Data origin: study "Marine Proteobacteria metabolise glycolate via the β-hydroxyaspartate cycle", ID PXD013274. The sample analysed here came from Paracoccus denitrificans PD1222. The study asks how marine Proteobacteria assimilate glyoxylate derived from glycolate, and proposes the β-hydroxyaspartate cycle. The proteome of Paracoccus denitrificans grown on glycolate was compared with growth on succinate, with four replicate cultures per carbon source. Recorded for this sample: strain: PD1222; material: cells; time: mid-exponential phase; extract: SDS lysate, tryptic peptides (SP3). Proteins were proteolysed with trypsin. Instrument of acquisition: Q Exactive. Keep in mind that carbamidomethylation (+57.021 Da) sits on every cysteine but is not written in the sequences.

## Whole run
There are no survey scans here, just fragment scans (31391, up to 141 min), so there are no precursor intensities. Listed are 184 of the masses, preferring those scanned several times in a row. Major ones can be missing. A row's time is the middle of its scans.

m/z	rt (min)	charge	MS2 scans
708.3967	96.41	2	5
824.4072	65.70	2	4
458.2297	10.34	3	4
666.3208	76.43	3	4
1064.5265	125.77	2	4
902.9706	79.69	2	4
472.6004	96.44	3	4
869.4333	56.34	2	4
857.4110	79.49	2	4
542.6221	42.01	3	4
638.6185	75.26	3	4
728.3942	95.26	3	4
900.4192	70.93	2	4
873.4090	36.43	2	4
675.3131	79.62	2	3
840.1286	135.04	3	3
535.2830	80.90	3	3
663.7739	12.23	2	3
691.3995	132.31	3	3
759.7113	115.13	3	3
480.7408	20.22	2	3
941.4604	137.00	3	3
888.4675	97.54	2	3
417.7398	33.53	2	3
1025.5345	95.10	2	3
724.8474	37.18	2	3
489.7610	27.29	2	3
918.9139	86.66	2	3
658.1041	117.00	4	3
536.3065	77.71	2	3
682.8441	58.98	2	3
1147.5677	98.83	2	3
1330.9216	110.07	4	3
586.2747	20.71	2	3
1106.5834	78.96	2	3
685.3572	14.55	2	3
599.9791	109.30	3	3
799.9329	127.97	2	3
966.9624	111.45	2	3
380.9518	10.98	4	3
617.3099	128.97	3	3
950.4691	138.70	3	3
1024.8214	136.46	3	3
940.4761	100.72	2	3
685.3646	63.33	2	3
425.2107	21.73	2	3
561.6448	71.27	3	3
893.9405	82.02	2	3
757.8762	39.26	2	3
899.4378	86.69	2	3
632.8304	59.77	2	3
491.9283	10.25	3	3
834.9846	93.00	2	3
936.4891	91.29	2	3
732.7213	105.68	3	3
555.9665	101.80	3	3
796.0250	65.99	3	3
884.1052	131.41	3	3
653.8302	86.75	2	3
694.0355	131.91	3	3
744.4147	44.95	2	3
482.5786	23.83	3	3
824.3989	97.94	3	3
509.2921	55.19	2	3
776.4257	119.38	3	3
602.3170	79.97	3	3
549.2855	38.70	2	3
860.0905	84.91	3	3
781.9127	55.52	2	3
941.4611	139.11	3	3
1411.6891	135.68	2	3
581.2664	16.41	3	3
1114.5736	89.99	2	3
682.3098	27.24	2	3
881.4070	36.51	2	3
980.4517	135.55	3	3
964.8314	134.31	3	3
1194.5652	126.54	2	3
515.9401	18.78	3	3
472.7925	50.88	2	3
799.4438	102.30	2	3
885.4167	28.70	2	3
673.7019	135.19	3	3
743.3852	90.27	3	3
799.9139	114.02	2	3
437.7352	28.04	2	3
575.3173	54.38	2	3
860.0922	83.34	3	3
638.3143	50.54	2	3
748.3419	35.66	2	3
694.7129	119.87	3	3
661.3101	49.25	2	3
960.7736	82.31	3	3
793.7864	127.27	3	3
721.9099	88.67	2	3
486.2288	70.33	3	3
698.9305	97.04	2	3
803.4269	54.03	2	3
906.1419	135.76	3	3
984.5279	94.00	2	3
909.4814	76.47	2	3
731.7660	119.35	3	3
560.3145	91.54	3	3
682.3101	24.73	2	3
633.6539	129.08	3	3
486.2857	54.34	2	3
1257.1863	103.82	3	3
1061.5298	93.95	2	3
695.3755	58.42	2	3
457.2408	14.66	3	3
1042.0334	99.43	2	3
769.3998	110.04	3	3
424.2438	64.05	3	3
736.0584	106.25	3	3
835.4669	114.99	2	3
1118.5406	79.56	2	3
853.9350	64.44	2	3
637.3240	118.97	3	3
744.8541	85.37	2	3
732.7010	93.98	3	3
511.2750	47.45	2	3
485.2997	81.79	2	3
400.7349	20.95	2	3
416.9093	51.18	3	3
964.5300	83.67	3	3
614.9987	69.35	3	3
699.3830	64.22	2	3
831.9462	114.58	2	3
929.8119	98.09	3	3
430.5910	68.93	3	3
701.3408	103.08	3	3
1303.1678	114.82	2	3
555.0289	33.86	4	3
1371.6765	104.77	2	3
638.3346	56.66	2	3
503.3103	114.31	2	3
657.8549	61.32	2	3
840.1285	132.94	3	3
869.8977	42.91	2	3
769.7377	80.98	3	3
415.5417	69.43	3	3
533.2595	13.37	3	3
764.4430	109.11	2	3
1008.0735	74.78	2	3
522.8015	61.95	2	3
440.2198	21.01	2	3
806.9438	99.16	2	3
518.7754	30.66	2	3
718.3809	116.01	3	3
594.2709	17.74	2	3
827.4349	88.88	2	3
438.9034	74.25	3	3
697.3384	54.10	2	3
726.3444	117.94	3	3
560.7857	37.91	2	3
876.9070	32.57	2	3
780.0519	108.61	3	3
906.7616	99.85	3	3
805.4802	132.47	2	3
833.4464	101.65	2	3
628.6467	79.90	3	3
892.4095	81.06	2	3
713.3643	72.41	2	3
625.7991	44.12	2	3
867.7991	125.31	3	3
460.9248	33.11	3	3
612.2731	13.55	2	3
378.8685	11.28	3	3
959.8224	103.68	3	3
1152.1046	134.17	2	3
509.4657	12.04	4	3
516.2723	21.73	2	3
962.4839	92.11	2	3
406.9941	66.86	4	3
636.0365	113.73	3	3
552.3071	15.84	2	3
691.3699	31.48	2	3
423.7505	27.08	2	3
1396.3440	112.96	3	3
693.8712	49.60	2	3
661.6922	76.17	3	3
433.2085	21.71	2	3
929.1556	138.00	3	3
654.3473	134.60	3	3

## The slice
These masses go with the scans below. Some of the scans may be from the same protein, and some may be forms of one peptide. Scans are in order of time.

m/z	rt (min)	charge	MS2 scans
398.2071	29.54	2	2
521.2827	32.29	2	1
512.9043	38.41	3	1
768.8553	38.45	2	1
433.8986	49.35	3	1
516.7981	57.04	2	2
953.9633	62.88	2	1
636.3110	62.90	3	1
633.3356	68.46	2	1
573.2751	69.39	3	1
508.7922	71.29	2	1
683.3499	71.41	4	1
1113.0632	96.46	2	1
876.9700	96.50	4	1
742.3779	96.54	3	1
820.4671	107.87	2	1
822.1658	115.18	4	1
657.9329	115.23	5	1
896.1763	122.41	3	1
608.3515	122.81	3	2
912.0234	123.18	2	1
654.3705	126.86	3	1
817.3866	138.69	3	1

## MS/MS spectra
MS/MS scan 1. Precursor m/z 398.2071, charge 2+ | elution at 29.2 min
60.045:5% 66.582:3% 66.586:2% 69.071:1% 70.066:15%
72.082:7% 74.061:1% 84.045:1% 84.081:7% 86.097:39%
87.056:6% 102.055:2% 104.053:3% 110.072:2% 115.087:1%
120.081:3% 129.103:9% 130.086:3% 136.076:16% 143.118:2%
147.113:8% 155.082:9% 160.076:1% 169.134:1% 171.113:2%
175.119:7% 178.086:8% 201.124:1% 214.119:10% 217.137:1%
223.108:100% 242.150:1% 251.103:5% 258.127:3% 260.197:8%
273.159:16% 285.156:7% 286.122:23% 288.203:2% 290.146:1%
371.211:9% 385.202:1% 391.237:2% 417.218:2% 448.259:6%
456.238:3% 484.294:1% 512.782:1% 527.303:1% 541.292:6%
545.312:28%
Candidate sequences:
1) SYPGMIK (99%)
Source protein: NADPH-dependent FMN reductase (Pden_4071, A1B9E3)
Assignments:
a_1: 60.045
P immonium: 70.066
K-NH3 immonium: 84.081
L/I immonium: 86.097
M immonium: 104.053
y_1-H2O: 129.103
y_1-NH3: 130.086
Y immonium: 136.076
y_1: 147.113
internal-PG: 155.082
a_2: 223.108
b_2: 251.103
y_2: 260.197
y_5²⁺: 273.159
internal-PGM: 286.122
y_3: 391.237
y_4: 448.259
y_5: 545.312

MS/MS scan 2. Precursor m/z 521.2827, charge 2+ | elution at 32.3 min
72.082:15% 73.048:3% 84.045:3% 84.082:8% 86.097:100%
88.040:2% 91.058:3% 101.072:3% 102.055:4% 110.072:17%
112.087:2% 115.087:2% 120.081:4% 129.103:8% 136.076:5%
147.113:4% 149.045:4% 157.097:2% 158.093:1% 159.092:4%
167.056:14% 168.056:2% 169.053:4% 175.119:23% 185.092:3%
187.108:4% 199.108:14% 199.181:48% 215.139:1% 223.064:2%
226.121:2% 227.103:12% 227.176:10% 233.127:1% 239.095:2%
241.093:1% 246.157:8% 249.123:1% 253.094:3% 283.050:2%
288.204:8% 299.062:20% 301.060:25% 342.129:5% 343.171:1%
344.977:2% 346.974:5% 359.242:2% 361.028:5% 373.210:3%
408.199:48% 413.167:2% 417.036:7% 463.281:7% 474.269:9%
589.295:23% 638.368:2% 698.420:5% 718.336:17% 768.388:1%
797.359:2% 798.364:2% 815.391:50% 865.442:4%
Candidate sequences:
1) IIPEDAVER (99%)
Source protein: DUF1989 domain-containing protein (Pden_0573, A1AZJ1)
Assignments:
V immonium: 72.082
E-H2O immonium: 84.045
L/I immonium: 86.097
D immonium: 88.040
E immonium: 102.055
R-NH3 immonium: 112.087
y_1-NH3: 158.093
y_1: 175.119
internal-PE-CO: 199.108
a_2: 199.181
internal-PE: 227.103
b_2: 227.176
internal-PED: 342.129
y_7²⁺: 408.199
internal-PEDA: 413.167
y_4: 474.269
y_5: 589.295
y_6: 718.336
y_7-NH3: 798.364
y_7: 815.391

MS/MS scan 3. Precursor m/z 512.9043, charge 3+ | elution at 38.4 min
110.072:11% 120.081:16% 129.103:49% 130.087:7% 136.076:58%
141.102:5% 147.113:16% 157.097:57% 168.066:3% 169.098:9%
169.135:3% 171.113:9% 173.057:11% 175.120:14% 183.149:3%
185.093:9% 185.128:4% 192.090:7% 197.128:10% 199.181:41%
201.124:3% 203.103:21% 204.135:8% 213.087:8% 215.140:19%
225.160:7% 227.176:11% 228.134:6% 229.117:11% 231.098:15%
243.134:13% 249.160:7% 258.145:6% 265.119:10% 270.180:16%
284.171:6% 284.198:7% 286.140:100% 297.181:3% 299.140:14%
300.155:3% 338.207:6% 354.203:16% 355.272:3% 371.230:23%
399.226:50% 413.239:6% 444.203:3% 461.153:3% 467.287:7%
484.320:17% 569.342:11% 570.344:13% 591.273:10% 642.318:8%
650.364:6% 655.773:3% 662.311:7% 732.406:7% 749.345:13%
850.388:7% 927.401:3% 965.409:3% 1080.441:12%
Candidate sequences:
1) LLTEDDTSAFCHK (99%)
Source protein: DUF1737 domain-containing protein (Pden_0565, A1AZI3)
Assignments:
H immonium: 110.072
F immonium: 120.081
y_1-H2O: 129.103
y_1-NH3: 130.087
y_1: 147.113
a_2: 199.181
b_2: 227.176
y_2: 284.171
y_3: 444.203
y_4: 591.273
y_11²⁺: 655.773
y_5: 662.311
y_6: 749.345
y_7: 850.388
y_8: 965.409
y_9: 1080.441

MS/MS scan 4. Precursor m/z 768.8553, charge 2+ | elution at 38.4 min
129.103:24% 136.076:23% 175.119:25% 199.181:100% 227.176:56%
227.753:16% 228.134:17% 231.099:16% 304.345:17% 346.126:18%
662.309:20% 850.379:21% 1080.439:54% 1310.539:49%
The same neutral mass as scan 3, in a different charge state and at about the same time. Shared peaks include that scan's b_2, y_5, y_7 and y_9.
Candidate sequences:
1) LLTEDDTSAFCHK (90%)
Source protein: DUF1737 domain-containing protein (Pden_0565, A1AZI3)
Assignments:
y_1-H2O: 129.103
a_2: 199.181
b_2: 227.176
internal-TE: 231.099
internal-TED: 346.126
y_5: 662.309
y_7: 850.379
y_9: 1080.439
y_11: 1310.539

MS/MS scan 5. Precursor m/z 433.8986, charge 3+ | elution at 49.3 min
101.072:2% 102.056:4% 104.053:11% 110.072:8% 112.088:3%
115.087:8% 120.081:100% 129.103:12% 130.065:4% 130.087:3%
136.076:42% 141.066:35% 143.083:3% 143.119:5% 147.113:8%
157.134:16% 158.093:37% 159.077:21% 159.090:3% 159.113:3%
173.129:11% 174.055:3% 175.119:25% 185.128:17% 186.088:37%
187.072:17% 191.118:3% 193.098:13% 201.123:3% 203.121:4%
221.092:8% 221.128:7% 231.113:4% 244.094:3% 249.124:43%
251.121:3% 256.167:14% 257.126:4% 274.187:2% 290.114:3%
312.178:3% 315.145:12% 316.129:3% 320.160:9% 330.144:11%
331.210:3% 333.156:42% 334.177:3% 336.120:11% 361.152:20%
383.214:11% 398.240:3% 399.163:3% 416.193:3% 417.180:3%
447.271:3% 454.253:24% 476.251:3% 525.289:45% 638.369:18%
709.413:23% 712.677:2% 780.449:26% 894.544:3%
Candidate sequences:
1) ADGYIAAIAAAHR (99%)
Source protein: Ribonuclease VapC (vapC, A1B6X9)
Assignments:
H immonium: 110.072
R-NH3 immonium: 112.088
Y immonium: 136.076
y_1-NH3: 158.093
a_2: 159.077
y_1: 175.119
b_2: 187.072
b_3: 244.094
internal-IAA: 256.167
y_2: 312.178
internal-GYI: 334.177
internal-DGY: 336.120
y_3: 383.214
y_9²⁺: 447.271
y_4: 454.253
y_5: 525.289
y_6: 638.369
y_7: 709.413
y_8: 780.449

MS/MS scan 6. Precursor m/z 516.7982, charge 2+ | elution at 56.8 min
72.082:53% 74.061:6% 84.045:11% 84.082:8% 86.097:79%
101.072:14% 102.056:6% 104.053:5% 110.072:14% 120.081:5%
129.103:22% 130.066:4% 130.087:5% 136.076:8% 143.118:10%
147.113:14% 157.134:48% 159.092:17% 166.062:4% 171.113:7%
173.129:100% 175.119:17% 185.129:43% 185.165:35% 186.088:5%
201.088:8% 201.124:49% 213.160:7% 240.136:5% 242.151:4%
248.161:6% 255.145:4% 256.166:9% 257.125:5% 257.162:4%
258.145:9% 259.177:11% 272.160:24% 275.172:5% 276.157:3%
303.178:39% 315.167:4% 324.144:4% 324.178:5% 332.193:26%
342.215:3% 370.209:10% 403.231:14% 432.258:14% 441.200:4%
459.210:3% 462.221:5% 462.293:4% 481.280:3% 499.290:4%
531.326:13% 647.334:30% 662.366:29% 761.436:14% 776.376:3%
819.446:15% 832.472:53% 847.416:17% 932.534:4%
Candidate sequences:
1) TVAVMVGSLR (99%)
Source protein: NADPH-dependent FMN reductase (Pden_4071, A1B9E3)
Assignments:
V immonium: 72.082
a_1: 74.061
L/I immonium: 86.097
M immonium: 104.053
internal-VA-CO: 143.118
internal-VA: 171.113
a_2: 173.129
y_1: 175.119
b_2: 201.124
internal-GSL-H2O: 240.136
y_5-H2O²⁺: 257.162
internal-GSL: 258.145
b_3: 272.160
y_4: 432.258
y_5: 531.326
y_6: 662.366
y_7: 761.436
y_8: 832.472
Probably mixed in: AIAEPMFPR/2 at m/z 516.27, with b_2 185.129, b_3 256.166, y_5 647.334, y_6 776.376, y_7 847.416

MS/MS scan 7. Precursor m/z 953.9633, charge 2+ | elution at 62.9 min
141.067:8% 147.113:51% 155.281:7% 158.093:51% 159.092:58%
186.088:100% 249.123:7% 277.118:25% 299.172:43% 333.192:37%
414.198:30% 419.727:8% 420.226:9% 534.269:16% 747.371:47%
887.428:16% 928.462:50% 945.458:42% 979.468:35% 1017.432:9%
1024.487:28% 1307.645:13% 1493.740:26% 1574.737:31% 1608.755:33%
Candidate sequences:
1) NAIDWATRPYGQNSWK (99%)
Source protein: NADPH-dependent FMN reductase (Pden_4071, A1B9E3)
Assignments:
y_1: 147.113
a_2: 158.093
W immonium: 159.092
b_2: 186.088
b_3: 299.172
y_2: 333.192
b_4: 414.198
y_3: 420.226
y_4: 534.269
y_12²⁺: 747.371
b_8: 928.462
parent-NH3²⁺: 945.458
y_8: 979.468
y_11: 1307.645
y_12: 1493.740
b_14: 1574.737
y_13: 1608.755

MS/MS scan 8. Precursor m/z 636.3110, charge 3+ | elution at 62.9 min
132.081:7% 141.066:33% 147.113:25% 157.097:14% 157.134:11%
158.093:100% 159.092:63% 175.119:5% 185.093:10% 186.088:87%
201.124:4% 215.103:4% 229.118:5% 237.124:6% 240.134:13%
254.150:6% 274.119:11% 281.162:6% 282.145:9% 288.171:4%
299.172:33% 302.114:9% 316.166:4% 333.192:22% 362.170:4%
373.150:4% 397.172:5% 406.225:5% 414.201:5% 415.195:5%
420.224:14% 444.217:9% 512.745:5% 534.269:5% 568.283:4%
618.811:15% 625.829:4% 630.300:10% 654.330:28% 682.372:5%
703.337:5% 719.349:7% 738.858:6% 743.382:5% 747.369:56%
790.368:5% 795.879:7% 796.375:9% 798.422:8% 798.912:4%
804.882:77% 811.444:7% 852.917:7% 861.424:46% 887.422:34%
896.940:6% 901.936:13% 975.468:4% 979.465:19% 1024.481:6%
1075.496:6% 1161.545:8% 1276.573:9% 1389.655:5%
The same neutral mass as scan 7, in a different charge state and at about the same time. Shared peaks include that scan's b_3, b_4, y_1, y_2, y_3, y_4, y_8 and y_12²⁺.
Candidate sequences:
1) NAIDWATRPYGQNSWK (99%)
Source protein: NADPH-dependent FMN reductase (Pden_4071, A1B9E3)
Assignments:
y_1: 147.113
a_2: 158.093
W immonium: 159.092
b_2: 186.088
internal-ID-CO: 201.124
internal-ID: 229.118
internal-SW: 274.119
b_3-H2O: 281.162
b_3-NH3: 282.145
b_3: 299.172
internal-DW: 302.114
y_2-NH3: 316.166
y_2: 333.192
internal-DWA: 373.150
b_4-NH3: 397.172
b_4: 414.201
internal-IDW: 415.195
y_3: 420.224
y_4: 534.269
y_9²⁺: 568.283
y_10²⁺: 618.811
y_11²⁺: 654.330
y_6: 719.349
y_12-NH3²⁺: 738.858
y_12²⁺: 747.369
y_13-H2O²⁺: 795.879
y_13-NH3²⁺: 796.375
y_13²⁺: 804.882
y_14-NH3²⁺: 852.917
y_14²⁺: 861.424
y_15²⁺: 896.940
y_8: 979.465
Probably mixed in: SPETMLLLHPSGPESSAR/3 at m/z 636.99, with y_1 175.119, b_2 185.093, y_7 703.337, y_8 790.368, y_9 887.422, y_10 1024.481

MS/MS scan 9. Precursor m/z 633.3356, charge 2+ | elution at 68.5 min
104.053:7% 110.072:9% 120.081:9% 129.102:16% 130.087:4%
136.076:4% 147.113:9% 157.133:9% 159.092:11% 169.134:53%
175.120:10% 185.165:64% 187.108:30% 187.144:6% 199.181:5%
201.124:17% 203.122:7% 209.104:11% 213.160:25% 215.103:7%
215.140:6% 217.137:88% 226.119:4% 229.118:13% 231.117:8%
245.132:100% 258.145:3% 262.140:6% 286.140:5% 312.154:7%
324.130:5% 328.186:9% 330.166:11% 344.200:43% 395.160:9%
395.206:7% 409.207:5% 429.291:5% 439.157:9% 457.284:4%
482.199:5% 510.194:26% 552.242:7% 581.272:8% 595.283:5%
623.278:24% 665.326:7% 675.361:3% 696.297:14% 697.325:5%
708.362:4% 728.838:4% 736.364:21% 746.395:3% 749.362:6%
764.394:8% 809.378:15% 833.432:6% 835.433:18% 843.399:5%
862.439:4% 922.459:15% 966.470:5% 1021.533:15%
Candidate sequences:
1) IMVLIDGEHAPA (90%)
Source protein: ABC transporter related protein (Pden_2569, A1B562)
Assignments:
M immonium: 104.053
H immonium: 110.072
internal-VL-CO: 185.165
y_2: 187.108
internal-ID-CO: 201.124
internal-MV-CO: 203.122
internal-HA: 209.104
internal-VL: 213.160
a_2: 217.137
internal-ID: 229.118
internal-MV: 231.117
b_2: 245.132
y_3: 258.145
internal-IDG: 286.140
internal-GEH: 324.130
b_3: 344.200
y_4: 395.206
a_4: 429.291
internal-DGEH: 439.157
b_4: 457.284
y_6: 581.272
y_7: 696.297
y_8: 809.378
y_9: 922.459
y_10: 1021.533

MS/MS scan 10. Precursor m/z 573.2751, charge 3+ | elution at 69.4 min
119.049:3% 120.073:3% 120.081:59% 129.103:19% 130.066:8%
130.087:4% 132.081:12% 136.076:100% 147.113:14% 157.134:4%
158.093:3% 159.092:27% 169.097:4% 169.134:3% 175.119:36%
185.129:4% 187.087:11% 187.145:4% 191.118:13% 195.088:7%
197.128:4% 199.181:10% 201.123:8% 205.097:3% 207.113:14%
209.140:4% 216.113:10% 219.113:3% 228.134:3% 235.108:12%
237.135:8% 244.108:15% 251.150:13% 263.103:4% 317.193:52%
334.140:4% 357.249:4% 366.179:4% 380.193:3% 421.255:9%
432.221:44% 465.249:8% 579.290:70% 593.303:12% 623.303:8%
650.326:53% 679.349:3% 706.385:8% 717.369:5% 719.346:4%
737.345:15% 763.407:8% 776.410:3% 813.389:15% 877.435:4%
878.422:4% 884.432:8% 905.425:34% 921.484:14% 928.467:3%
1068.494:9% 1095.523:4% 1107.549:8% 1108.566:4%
Candidate sequences:
1) GWELHGGPAYAFDAAR (99%)
Source protein: DUF1737 domain-containing protein (Pden_0565, A1AZI3)
Assignments:
F immonium: 120.081
Y immonium: 136.076
y_1-NH3: 158.093
W immonium: 159.092
internal-PA: 169.097
y_1: 175.119
internal-AF-CO: 191.118
internal-HG: 195.088
internal-AY-CO: 207.113
a_2: 216.113
internal-AF: 219.113
internal-AY: 235.108
b_2: 244.108
internal-LH: 251.150
internal-FD: 263.103
y_3: 317.193
internal-AFD: 334.140
internal-ELH: 380.193
y_4: 432.221
y_5: 579.290
y_6: 650.326
y_7: 813.389
a_9: 877.435
y_8: 884.432
b_9: 905.425
b_10: 1068.494
y_11: 1095.523

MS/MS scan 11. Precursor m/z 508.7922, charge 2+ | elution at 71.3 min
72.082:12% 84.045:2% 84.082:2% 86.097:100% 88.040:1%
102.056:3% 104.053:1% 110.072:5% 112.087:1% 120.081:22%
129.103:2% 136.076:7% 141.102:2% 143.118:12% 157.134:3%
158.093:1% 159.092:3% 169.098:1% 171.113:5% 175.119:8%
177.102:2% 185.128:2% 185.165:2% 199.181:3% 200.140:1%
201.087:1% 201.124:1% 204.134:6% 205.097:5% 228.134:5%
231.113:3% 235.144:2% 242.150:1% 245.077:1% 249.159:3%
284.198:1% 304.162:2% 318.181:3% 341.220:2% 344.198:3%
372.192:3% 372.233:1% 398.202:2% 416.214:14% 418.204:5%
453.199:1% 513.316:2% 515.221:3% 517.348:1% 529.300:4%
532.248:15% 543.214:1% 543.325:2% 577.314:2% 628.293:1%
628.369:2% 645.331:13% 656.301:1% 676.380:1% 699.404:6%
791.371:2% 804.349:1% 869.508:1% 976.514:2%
Candidate sequences:
1) FGIAVLPDGK (99%)
Source protein: Ribonuclease VapC (vapC, A1B6X9)
Assignments:
V immonium: 72.082
K-NH3 immonium: 84.082
L/I immonium: 86.097
D immonium: 88.040
F immonium: 120.081
y_1-H2O: 129.103
internal-GI-CO: 143.118
internal-IA-CO: 157.134
internal-GI: 171.113
a_2: 177.102
internal-IA: 185.128
y_2: 204.134
b_2: 205.097
internal-GIA: 242.150
internal-IAV: 284.198
b_3: 318.181
internal-GIAV: 341.220
y_4-H2O: 398.202
y_4: 416.214
y_5: 529.300
y_6: 628.369
y_7: 699.404
y_9: 869.508

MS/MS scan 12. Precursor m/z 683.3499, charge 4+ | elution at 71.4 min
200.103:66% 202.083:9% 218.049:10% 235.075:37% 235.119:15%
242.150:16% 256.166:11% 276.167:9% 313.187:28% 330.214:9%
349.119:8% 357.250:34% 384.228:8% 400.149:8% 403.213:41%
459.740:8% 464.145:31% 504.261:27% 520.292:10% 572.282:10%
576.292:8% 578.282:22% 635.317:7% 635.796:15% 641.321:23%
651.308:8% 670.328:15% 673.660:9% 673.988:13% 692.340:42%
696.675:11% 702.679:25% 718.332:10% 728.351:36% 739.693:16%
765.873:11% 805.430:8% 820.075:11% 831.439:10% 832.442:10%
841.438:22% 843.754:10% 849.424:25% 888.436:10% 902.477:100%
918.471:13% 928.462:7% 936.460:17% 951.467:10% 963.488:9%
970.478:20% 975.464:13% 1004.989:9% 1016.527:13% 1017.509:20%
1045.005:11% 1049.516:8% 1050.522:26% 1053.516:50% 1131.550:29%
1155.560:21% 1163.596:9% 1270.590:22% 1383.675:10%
Candidate sequences:
1) AIAQLQPHGGQVFLDGQELSHTPMR (99%)
Source protein: ABC transporter related protein (Pden_2569, A1B562)
Assignments:
internal-AQ: 200.103
internal-PH: 235.119
internal-QL: 242.150
b_3: 256.166
internal-IAQ: 313.187
b_4: 384.228
y_3: 403.213
y_4: 504.261
internal-PHGGQV: 576.292
y_10²⁺: 578.282
y_11²⁺: 635.796
y_5: 641.321
y_18³⁺: 670.328
y_12²⁺: 692.340
y_19³⁺: 702.679
y_6: 728.351
y_13²⁺: 765.873
y_7: 841.438
y_23³⁺: 849.424
y_17²⁺: 936.460
y_8: 970.478
y_18²⁺: 1004.989
y_19-NH3²⁺: 1045.005
y_19²⁺: 1053.516
y_10: 1155.560
y_11: 1270.590
y_12: 1383.675
Probably mixed in: SM(+15.99)NDPLGDMLTR/2 at m/z 683.31, with b_2 235.075, y_2 276.167, b_3 349.119, b_4 464.145, y_4 520.292, y_5 635.317, y_7 805.430, y_8 902.477, y_9 1017.509, y_10 1131.550

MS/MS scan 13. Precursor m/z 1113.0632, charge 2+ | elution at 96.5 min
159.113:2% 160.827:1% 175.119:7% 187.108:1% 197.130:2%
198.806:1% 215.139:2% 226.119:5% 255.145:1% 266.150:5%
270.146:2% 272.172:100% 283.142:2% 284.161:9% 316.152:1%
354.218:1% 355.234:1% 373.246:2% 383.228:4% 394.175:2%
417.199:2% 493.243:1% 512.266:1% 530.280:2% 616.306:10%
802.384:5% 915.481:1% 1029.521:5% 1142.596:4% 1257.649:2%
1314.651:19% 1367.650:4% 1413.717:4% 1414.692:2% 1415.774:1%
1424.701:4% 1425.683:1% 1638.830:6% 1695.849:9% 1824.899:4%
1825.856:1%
Candidate sequences:
1) ITSVEGPQVGDLNLWSAADPR (99%)
Source protein: DUF1989 domain-containing protein (Pden_0573, A1AZJ1)
Assignments:
internal-SV-CO: 159.113
y_1: 175.119
internal-SV: 187.108
b_2-H2O: 197.130
b_2: 215.139
internal-PQ: 226.119
y_2-NH3: 255.145
y_2: 272.172
internal-GPQ: 283.142
b_3-H2O: 284.161
internal-SVE: 316.152
b_4-H2O: 383.228
internal-TSVE: 417.199
b_5-H2O: 512.266
b_5: 530.280
y_6: 616.306
y_7: 802.384
y_8: 915.481
y_9: 1029.521
y_10: 1142.596
y_12: 1314.651
y_13: 1413.717
y_15: 1638.830
y_16: 1695.849
y_17: 1824.899

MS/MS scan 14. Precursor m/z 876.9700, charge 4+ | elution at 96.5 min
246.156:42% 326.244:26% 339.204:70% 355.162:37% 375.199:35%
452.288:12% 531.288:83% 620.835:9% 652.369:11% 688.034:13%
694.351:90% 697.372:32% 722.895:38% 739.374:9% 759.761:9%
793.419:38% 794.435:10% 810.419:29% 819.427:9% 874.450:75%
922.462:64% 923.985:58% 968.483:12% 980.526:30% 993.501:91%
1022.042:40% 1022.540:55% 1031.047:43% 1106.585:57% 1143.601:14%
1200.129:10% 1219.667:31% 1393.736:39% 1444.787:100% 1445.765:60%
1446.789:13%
Candidate sequences:
1) IVLIHGGHTHAEGAPEQVLTPQLLAEVYGVEAR (99%)
Source protein: ABC transporter related protein (Pden_2569, A1B562)
Assignments:
y_2: 246.156
b_3: 326.244
internal-PQL: 339.204
internal-PEQ: 355.162
y_3: 375.199
internal-PQLL: 452.288
y_5: 531.288
internal-PQLLAE: 652.369
y_6: 694.351
b_14²⁺: 697.372
y_13²⁺: 722.895
y_7: 793.419
b_16²⁺: 810.419
b_17²⁺: 874.450
y_8: 922.462
b_18²⁺: 923.985
b_19²⁺: 980.526
y_9: 993.501
b_20-H2O²⁺: 1022.042
b_20-NH3²⁺: 1022.540
b_20²⁺: 1031.047
y_10: 1106.585
b_22²⁺: 1143.601
y_11: 1219.667
b_14: 1393.736
y_13: 1444.787

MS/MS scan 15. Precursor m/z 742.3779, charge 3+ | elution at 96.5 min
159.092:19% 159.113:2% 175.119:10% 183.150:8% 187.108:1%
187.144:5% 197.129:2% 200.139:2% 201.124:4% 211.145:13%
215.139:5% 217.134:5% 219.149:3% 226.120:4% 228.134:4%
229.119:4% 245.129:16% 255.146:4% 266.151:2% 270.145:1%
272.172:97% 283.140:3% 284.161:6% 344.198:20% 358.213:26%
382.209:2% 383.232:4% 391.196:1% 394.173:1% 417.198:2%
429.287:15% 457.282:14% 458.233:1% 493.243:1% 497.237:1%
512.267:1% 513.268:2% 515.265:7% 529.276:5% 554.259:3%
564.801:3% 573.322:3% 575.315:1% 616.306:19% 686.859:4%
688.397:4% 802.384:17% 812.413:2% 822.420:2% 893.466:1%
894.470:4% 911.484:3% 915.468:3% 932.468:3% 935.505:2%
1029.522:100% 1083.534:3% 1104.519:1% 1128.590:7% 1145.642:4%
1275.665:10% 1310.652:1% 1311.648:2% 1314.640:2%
Same neutral mass as scan 13, at another charge and at about the same time. The peaks in common include that scan's b_2, y_1, y_2, y_6, y_7, y_8, y_9 and y_12.
Candidate sequences:
1) ITSVEGPQVGDLNLWSAADPR (99%)
Source protein: DUF1989 domain-containing protein (Pden_0573, A1AZJ1)
Assignments:
W immonium: 159.092
internal-SV-CO: 159.113
y_1: 175.119
internal-SV: 187.108
a_2: 187.144
b_2-H2O: 197.129
internal-QV-CO: 200.139
internal-VE-CO: 201.124
b_2: 215.139
internal-PQ: 226.120
internal-QV: 228.134
internal-VE: 229.119
y_2-NH3: 255.146
y_2: 272.172
internal-GPQ: 283.140
b_3-H2O: 284.161
internal-GPQV: 382.209
b_4-H2O: 383.232
internal-TSVE: 417.198
y_4: 458.233
internal-PQVGD: 497.237
b_5-H2O: 512.267
y_9²⁺: 515.265
y_5: 529.276
y_6: 616.306
y_7: 802.384
b_8: 812.413
b_9-H2O: 893.466
b_9: 911.484
y_8: 915.468
y_9: 1029.522
b_11: 1083.534
b_13: 1310.652
y_12: 1314.640

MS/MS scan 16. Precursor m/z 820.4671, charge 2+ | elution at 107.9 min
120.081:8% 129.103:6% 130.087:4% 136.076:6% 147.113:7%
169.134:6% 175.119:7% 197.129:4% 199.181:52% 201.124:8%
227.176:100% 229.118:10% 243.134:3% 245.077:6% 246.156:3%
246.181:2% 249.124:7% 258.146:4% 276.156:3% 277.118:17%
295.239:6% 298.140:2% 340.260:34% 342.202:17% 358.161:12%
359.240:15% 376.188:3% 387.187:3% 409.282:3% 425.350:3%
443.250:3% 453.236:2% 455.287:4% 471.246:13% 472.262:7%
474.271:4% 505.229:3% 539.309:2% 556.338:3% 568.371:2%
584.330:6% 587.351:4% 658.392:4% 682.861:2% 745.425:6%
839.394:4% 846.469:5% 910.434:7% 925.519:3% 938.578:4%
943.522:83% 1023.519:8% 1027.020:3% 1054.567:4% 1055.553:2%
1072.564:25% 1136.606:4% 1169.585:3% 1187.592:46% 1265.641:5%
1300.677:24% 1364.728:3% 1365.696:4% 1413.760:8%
Candidate sequences:
1) LLLLDEPTSALDLAR (99%)
Source protein: ABC transporter related protein (Pden_2569, A1B562)
Assignments:
y_1: 175.119
a_2: 199.181
internal-LD-CO: 201.124
b_2: 227.176
internal-LD: 229.118
internal-DE: 245.077
y_2: 246.156
b_3: 340.260
internal-LLD: 342.202
internal-LDE: 358.161
y_3: 359.240
internal-SALD: 387.187
internal-LLLD: 455.287
internal-LLDE: 471.246
y_9²⁺: 472.262
y_4: 474.271
b_5: 568.371
y_5: 587.351
y_6: 658.392
y_7: 745.425
y_8: 846.469
y_9-H2O: 925.519
y_9: 943.522
y_10: 1072.564
y_11-H2O: 1169.585
y_11: 1187.592
y_12: 1300.677
y_13: 1413.760

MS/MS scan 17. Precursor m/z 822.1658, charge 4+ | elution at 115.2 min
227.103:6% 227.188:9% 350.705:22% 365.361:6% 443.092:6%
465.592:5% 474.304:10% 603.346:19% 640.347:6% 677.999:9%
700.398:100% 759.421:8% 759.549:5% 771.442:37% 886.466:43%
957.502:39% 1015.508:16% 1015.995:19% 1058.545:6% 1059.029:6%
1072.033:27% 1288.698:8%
Candidate sequences:
1) LEFHLLHIGDLPHYNDDLWADAPESVLR (90%)
Source protein: NADPH-dependent FMN reductase (Pden_4071, A1B9E3)
Assignments:
internal-PE: 227.103
y_6²⁺: 350.705
y_4: 474.304
y_5: 603.346
b_5: 640.347
y_6: 700.398
y_7: 771.442
y_8: 886.466
y_9: 957.502
b_17²⁺: 1015.508
b_18²⁺: 1072.033
b_11: 1288.698

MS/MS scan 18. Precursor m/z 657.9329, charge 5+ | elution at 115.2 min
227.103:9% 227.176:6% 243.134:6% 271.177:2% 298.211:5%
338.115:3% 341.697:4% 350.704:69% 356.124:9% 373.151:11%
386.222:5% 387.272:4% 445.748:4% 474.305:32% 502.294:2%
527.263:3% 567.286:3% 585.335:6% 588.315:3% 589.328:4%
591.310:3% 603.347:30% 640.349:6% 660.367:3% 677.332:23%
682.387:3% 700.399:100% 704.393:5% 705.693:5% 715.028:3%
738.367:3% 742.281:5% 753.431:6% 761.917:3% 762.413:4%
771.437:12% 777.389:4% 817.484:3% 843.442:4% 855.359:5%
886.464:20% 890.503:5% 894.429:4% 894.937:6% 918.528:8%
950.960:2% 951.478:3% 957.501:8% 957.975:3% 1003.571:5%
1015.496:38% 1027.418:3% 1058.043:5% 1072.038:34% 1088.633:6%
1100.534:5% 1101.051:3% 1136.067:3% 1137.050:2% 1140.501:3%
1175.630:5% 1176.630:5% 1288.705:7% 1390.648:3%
Same neutral mass as scan 17, in a different charge state and at about the same time. Recurring here: that scan's b_18²⁺, y_4, y_5, y_6, y_6²⁺, y_7, y_8 and y_9.
Candidate sequences:
1) LEFHLLHIGDLPHYNDDLWADAPESVLR (99%)
Source protein: NADPH-dependent FMN reductase (Pden_4071, A1B9E3)
Assignments:
internal-PE: 227.103
b_2: 243.134
y_2-NH3: 271.177
y_6-H2O²⁺: 341.697
y_6²⁺: 350.704
internal-WAD: 373.151
y_7²⁺: 386.222
y_3: 387.272
b_7²⁺: 445.748
y_4: 474.305
b_8²⁺: 502.294
b_4: 527.263
y_5-H2O: 585.335
b_10²⁺: 588.315
y_5: 603.347
b_5: 640.349
b_17³⁺: 677.332
y_6-H2O: 682.387
y_6: 700.399
b_18³⁺: 715.028
internal-PHYNDD: 742.281
b_6: 753.431
b_13²⁺: 761.917
b_13²⁺ iso1: 762.413
y_7: 771.437
b_14²⁺: 843.442
y_8: 886.464
y_9: 957.501
b_16²⁺: 957.975
b_8: 1003.571
b_17²⁺: 1015.496
b_18²⁺: 1072.038
b_10: 1175.630
b_10 iso1: 1176.630
b_11: 1288.705
Probably mixed in: ILAVTILTSLDR/2 at m/z 657.90, with b_2 227.176, b_3 298.211, y_5 591.310, y_6 704.393, y_7 817.484, y_8 918.528, y_10 1088.633

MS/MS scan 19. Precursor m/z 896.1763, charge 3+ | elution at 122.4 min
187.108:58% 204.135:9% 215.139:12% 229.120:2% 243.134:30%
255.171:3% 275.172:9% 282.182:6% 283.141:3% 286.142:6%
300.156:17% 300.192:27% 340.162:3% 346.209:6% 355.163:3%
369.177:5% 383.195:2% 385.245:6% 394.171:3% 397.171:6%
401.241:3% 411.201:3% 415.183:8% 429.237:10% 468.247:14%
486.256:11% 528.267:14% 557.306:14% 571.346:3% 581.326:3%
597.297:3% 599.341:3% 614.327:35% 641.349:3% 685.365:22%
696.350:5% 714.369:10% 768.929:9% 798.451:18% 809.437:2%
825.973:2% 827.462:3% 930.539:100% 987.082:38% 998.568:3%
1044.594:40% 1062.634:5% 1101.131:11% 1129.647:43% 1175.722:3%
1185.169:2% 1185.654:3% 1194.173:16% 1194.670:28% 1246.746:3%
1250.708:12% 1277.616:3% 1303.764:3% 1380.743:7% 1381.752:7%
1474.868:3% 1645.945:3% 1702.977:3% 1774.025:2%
Candidate sequences:
1) SVLEGLDLPLLRPGEVTVLAGPNAAGK (99%)
Source protein: ABC transporter related protein (Pden_2569, A1B562)
Assignments:
b_2: 187.108
y_2: 204.135
internal-LE-CO: 215.139
internal-LD: 229.120
internal-LE: 243.134
y_3: 275.172
b_3-H2O: 282.182
internal-PNA: 283.141
internal-GLD: 286.142
internal-LEG: 300.156
b_3: 300.192
internal-AGPN: 340.162
y_4: 346.209
internal-PGEV: 383.195
internal-TVLA: 385.245
a_4: 401.241
internal-PNAAG: 411.201
internal-EGLD: 415.183
b_4: 429.237
b_5-H2O: 468.247
b_5: 486.256
y_6: 557.306
a_6: 571.346
b_6-H2O: 581.326
y_7-NH3: 597.297
b_6: 599.341
y_7: 614.327
y_8: 685.365
b_7-H2O: 696.350
b_7: 714.369
y_16²⁺: 768.929
y_9: 798.451
b_8-H2O: 809.437
y_19²⁺: 930.539
y_20²⁺: 987.082
y_11: 998.568
y_21²⁺: 1044.594
y_22²⁺: 1101.131
y_23²⁺: 1129.647
y_24-H2O²⁺: 1185.169
y_24-NH3²⁺: 1185.654
y_24²⁺: 1194.173
y_24²⁺ iso1: 1194.670
y_25²⁺: 1250.708
y_15: 1380.743
y_15 iso1: 1381.752

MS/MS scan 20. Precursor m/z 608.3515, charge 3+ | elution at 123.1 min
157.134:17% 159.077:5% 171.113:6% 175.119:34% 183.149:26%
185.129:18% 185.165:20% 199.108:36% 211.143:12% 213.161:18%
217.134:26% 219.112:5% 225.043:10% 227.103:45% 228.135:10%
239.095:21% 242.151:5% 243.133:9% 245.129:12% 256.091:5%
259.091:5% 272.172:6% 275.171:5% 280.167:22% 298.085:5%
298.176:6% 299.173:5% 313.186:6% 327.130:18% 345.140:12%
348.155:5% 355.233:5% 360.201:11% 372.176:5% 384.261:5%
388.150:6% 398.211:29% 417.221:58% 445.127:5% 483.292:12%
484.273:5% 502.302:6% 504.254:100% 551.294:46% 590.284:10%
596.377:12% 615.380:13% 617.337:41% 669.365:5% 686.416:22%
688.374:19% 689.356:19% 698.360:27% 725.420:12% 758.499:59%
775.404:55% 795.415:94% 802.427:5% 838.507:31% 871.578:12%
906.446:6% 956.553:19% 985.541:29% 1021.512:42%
Candidate sequences:
1) LGIGALALEPLSALSGGQR (98%)
Source protein: ABC transporter related protein (Pden_2569, A1B562)
Assignments:
b_2: 171.113
y_1: 175.119
internal-GIG: 228.135
internal-IGA: 242.151
internal-PLS-H2O: 280.167
internal-PLS: 298.176
internal-GIGA: 299.173
internal-GALA: 313.186
internal-IGAL: 355.233
y_3: 360.201
y_4: 417.221
y_10-H2O²⁺: 484.273
y_5: 504.254
b_7: 596.377
y_6: 617.337
y_7: 688.374
y_8: 775.404
b_9: 838.507
y_10: 985.541

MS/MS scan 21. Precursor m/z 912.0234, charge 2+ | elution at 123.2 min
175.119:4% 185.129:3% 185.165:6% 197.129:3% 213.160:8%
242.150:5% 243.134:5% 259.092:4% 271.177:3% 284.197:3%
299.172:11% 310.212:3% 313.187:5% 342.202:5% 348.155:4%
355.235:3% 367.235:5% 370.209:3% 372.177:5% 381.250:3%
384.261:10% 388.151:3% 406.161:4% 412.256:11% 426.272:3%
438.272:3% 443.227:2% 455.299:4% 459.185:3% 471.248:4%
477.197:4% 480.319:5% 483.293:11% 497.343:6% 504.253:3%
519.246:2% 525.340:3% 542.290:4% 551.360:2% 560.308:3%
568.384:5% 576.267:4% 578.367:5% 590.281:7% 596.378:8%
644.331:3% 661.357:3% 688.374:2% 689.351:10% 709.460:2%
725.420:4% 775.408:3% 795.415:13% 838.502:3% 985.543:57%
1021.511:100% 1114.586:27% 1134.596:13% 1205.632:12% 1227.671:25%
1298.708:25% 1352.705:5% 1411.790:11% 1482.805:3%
Same neutral mass as scan 20, at another charge and at about the same time. Recurring here: scan 20's b_7, b_9, y_1, y_5, y_7, y_8 and y_10.
Candidate sequences:
1) LGIGALALEPLSALSGGQR (99%)
Source protein: ABC transporter related protein (Pden_2569, A1B562)
Assignments:
y_1: 175.119
internal-IGA: 242.150
b_3: 284.197
internal-GIGA: 299.172
internal-GALA: 313.187
internal-IGAL: 355.235
a_5: 384.261
b_5: 412.256
a_6: 497.343
y_5: 504.253
b_6: 525.340
a_7: 568.384
b_7-H2O: 578.367
b_7: 596.378
y_7: 688.374
b_8: 709.460
y_8: 775.408
b_9: 838.502
y_10: 985.543
y_11: 1114.586
y_12: 1227.671
y_13: 1298.708
y_14: 1411.790
Probably mixed in: VLEEFAIPEPFSAAFR/2 at m/z 911.97, with b_2 213.160, b_3 342.202, b_4 471.248, b_6 689.351, y_7 795.415, y_9 1021.511, y_10 1134.596, y_11 1205.632, y_12 1352.705

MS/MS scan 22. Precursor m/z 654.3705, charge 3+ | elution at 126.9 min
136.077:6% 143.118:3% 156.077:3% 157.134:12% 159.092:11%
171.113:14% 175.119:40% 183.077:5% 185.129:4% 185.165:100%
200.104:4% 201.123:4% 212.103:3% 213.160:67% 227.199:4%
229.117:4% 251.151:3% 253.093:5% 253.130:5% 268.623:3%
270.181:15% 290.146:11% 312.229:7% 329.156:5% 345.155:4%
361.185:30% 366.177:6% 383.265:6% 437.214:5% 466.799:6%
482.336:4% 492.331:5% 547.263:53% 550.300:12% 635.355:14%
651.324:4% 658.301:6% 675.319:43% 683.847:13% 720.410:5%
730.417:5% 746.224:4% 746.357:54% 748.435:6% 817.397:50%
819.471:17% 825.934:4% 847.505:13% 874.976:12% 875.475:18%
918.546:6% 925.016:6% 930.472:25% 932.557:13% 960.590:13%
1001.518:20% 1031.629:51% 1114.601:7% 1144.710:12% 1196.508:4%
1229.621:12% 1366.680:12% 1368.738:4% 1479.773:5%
Candidate sequences:
1) IVVAVLHDLALAAQWADR (99%)
Source protein: ABC transporter related protein (Pden_2569, A1B562)
Assignments:
internal-VA-CO: 143.118
internal-LA-CO: 157.134
W immonium: 159.092
internal-VA: 171.113
y_1: 175.119
internal-LA: 185.129
a_2: 185.165
internal-AQ: 200.104
internal-DL-CO: 201.123
b_2: 213.160
internal-DL: 229.117
internal-LH: 251.151
internal-HD: 253.093
internal-VVA: 270.181
y_2: 290.146
b_3: 312.229
y_5-H2O²⁺: 329.156
y_3: 361.185
internal-LHD: 366.177
b_4: 383.265
internal-HDLA: 437.214
b_5: 482.336
y_4: 547.263
y_5-NH3: 658.301
y_5: 675.319
y_12²⁺: 683.847
y_6: 746.357
y_7: 817.397
b_8: 847.505
y_16²⁺: 874.976
y_16²⁺ iso1: 875.475
y_8: 930.472
b_9: 960.590
y_9: 1001.518
b_10: 1031.629
y_10: 1114.601
b_11: 1144.710
y_11: 1229.621
y_12: 1366.680
y_13: 1479.773

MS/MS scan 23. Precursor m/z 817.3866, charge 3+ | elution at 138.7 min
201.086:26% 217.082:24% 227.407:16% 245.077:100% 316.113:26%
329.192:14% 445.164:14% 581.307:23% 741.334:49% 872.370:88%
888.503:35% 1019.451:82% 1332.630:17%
Candidate sequences:
1) DEAEPLVHDVLNVFMCTGFTR (90%)
Source protein: DUF1989 domain-containing protein (Pden_0573, A1AZJ1)
Assignments:
internal-EA: 201.086
a_2: 217.082
b_2: 245.077
b_3: 316.113
b_4: 445.164
y_5: 581.307
y_6: 741.334
y_7: 872.370
y_8: 1019.451
b_12: 1332.630

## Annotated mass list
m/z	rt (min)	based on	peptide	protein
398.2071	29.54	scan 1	SYPGMIK	NADPH-dependent FMN reductase (A1B9E3)
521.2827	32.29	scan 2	IIPEDAVER	DUF1989 domain-containing protein (A1AZJ1)
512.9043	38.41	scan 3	LLTEDDTSAFCHK	DUF1737 domain-containing protein (A1AZI3)
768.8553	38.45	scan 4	LLTEDDTSAFCHK	DUF1737 domain-containing protein (A1AZI3)
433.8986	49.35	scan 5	ADGYIAAIAAAHR	vapC
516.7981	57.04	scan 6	TVAVMVGSLR	NADPH-dependent FMN reductase (A1B9E3)
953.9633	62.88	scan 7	NAIDWATRPYGQNSWK	NADPH-dependent FMN reductase (A1B9E3)
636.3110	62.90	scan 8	NAIDWATRPYGQNSWK	NADPH-dependent FMN reductase (A1B9E3)
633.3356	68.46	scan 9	IMVLIDGEHAPA	ABC transporter related protein (A1B562)
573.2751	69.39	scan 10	GWELHGGPAYAFDAAR	DUF1737 domain-containing protein (A1AZI3)
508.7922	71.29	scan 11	FGIAVLPDGK	vapC
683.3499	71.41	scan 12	AIAQLQPHGGQVFLDGQELSHTPMR	ABC transporter related protein (A1B562)
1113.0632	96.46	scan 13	ITSVEGPQVGDLNLWSAADPR	DUF1989 domain-containing protein (A1AZJ1)
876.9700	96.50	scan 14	IVLIHGGHTHAEGAPEQVLTPQLLAEVYGVEAR	ABC transporter related protein (A1B562)
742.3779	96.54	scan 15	ITSVEGPQVGDLNLWSAADPR	DUF1989 domain-containing protein (A1AZJ1)
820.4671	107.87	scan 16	LLLLDEPTSALDLAR	ABC transporter related protein (A1B562)
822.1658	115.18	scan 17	LEFHLLHIGDLPHYNDDLWADAPESVLR	NADPH-dependent FMN reductase (A1B9E3)
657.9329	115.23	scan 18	LEFHLLHIGDLPHYNDDLWADAPESVLR	NADPH-dependent FMN reductase (A1B9E3)
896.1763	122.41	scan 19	SVLEGLDLPLLRPGEVTVLAGPNAAGK	ABC transporter related protein (A1B562)
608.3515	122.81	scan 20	LGIGALALEPLSALSGGQR	ABC transporter related protein (A1B562)
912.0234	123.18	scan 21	LGIGALALEPLSALSGGQR	ABC transporter related protein (A1B562)
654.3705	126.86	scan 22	IVVAVLHDLALAAQWADR	ABC transporter related protein (A1B562)
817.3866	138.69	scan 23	DEAEPLVHDVLNVFMCTGFTR	DUF1989 domain-containing protein (A1AZJ1)

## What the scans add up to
- Scans 1, 6, 7, 8, 17 and 18: 4 peptides of NADPH-dependent FMN reductase (Pden_4071, A1B9E3). These scans cover residues 4-13, 33-60 and 81-103 of its 182 residues.
- Scans 2, 13, 15 and 23: 3 peptides of DUF1989 domain-containing protein (Pden_0573, A1AZJ1). These scans cover residues 4-12, 67-87 and 181-201 of its 277 residues.
- Scans 3, 4 and 10: 2 peptides of DUF1737 domain-containing protein (Pden_0565, A1AZI3). These scans cover residues 7-19 and 27-42 of its 68 residues.
- Scans 5 and 11: 2 peptides of Ribonuclease VapC (vapC, A1B6X9). These scans cover residues 45-54 and 103-115 of its 141 residues.
- Scans 9, 12, 14, 16, 19, 20, 21 and 22: 7 peptides of ABC transporter related protein (Pden_2569, A1B562). These scans cover residues 17-43, 49-73, 124-142, 157-171, 188-238 and 247-258 of its 258 residues.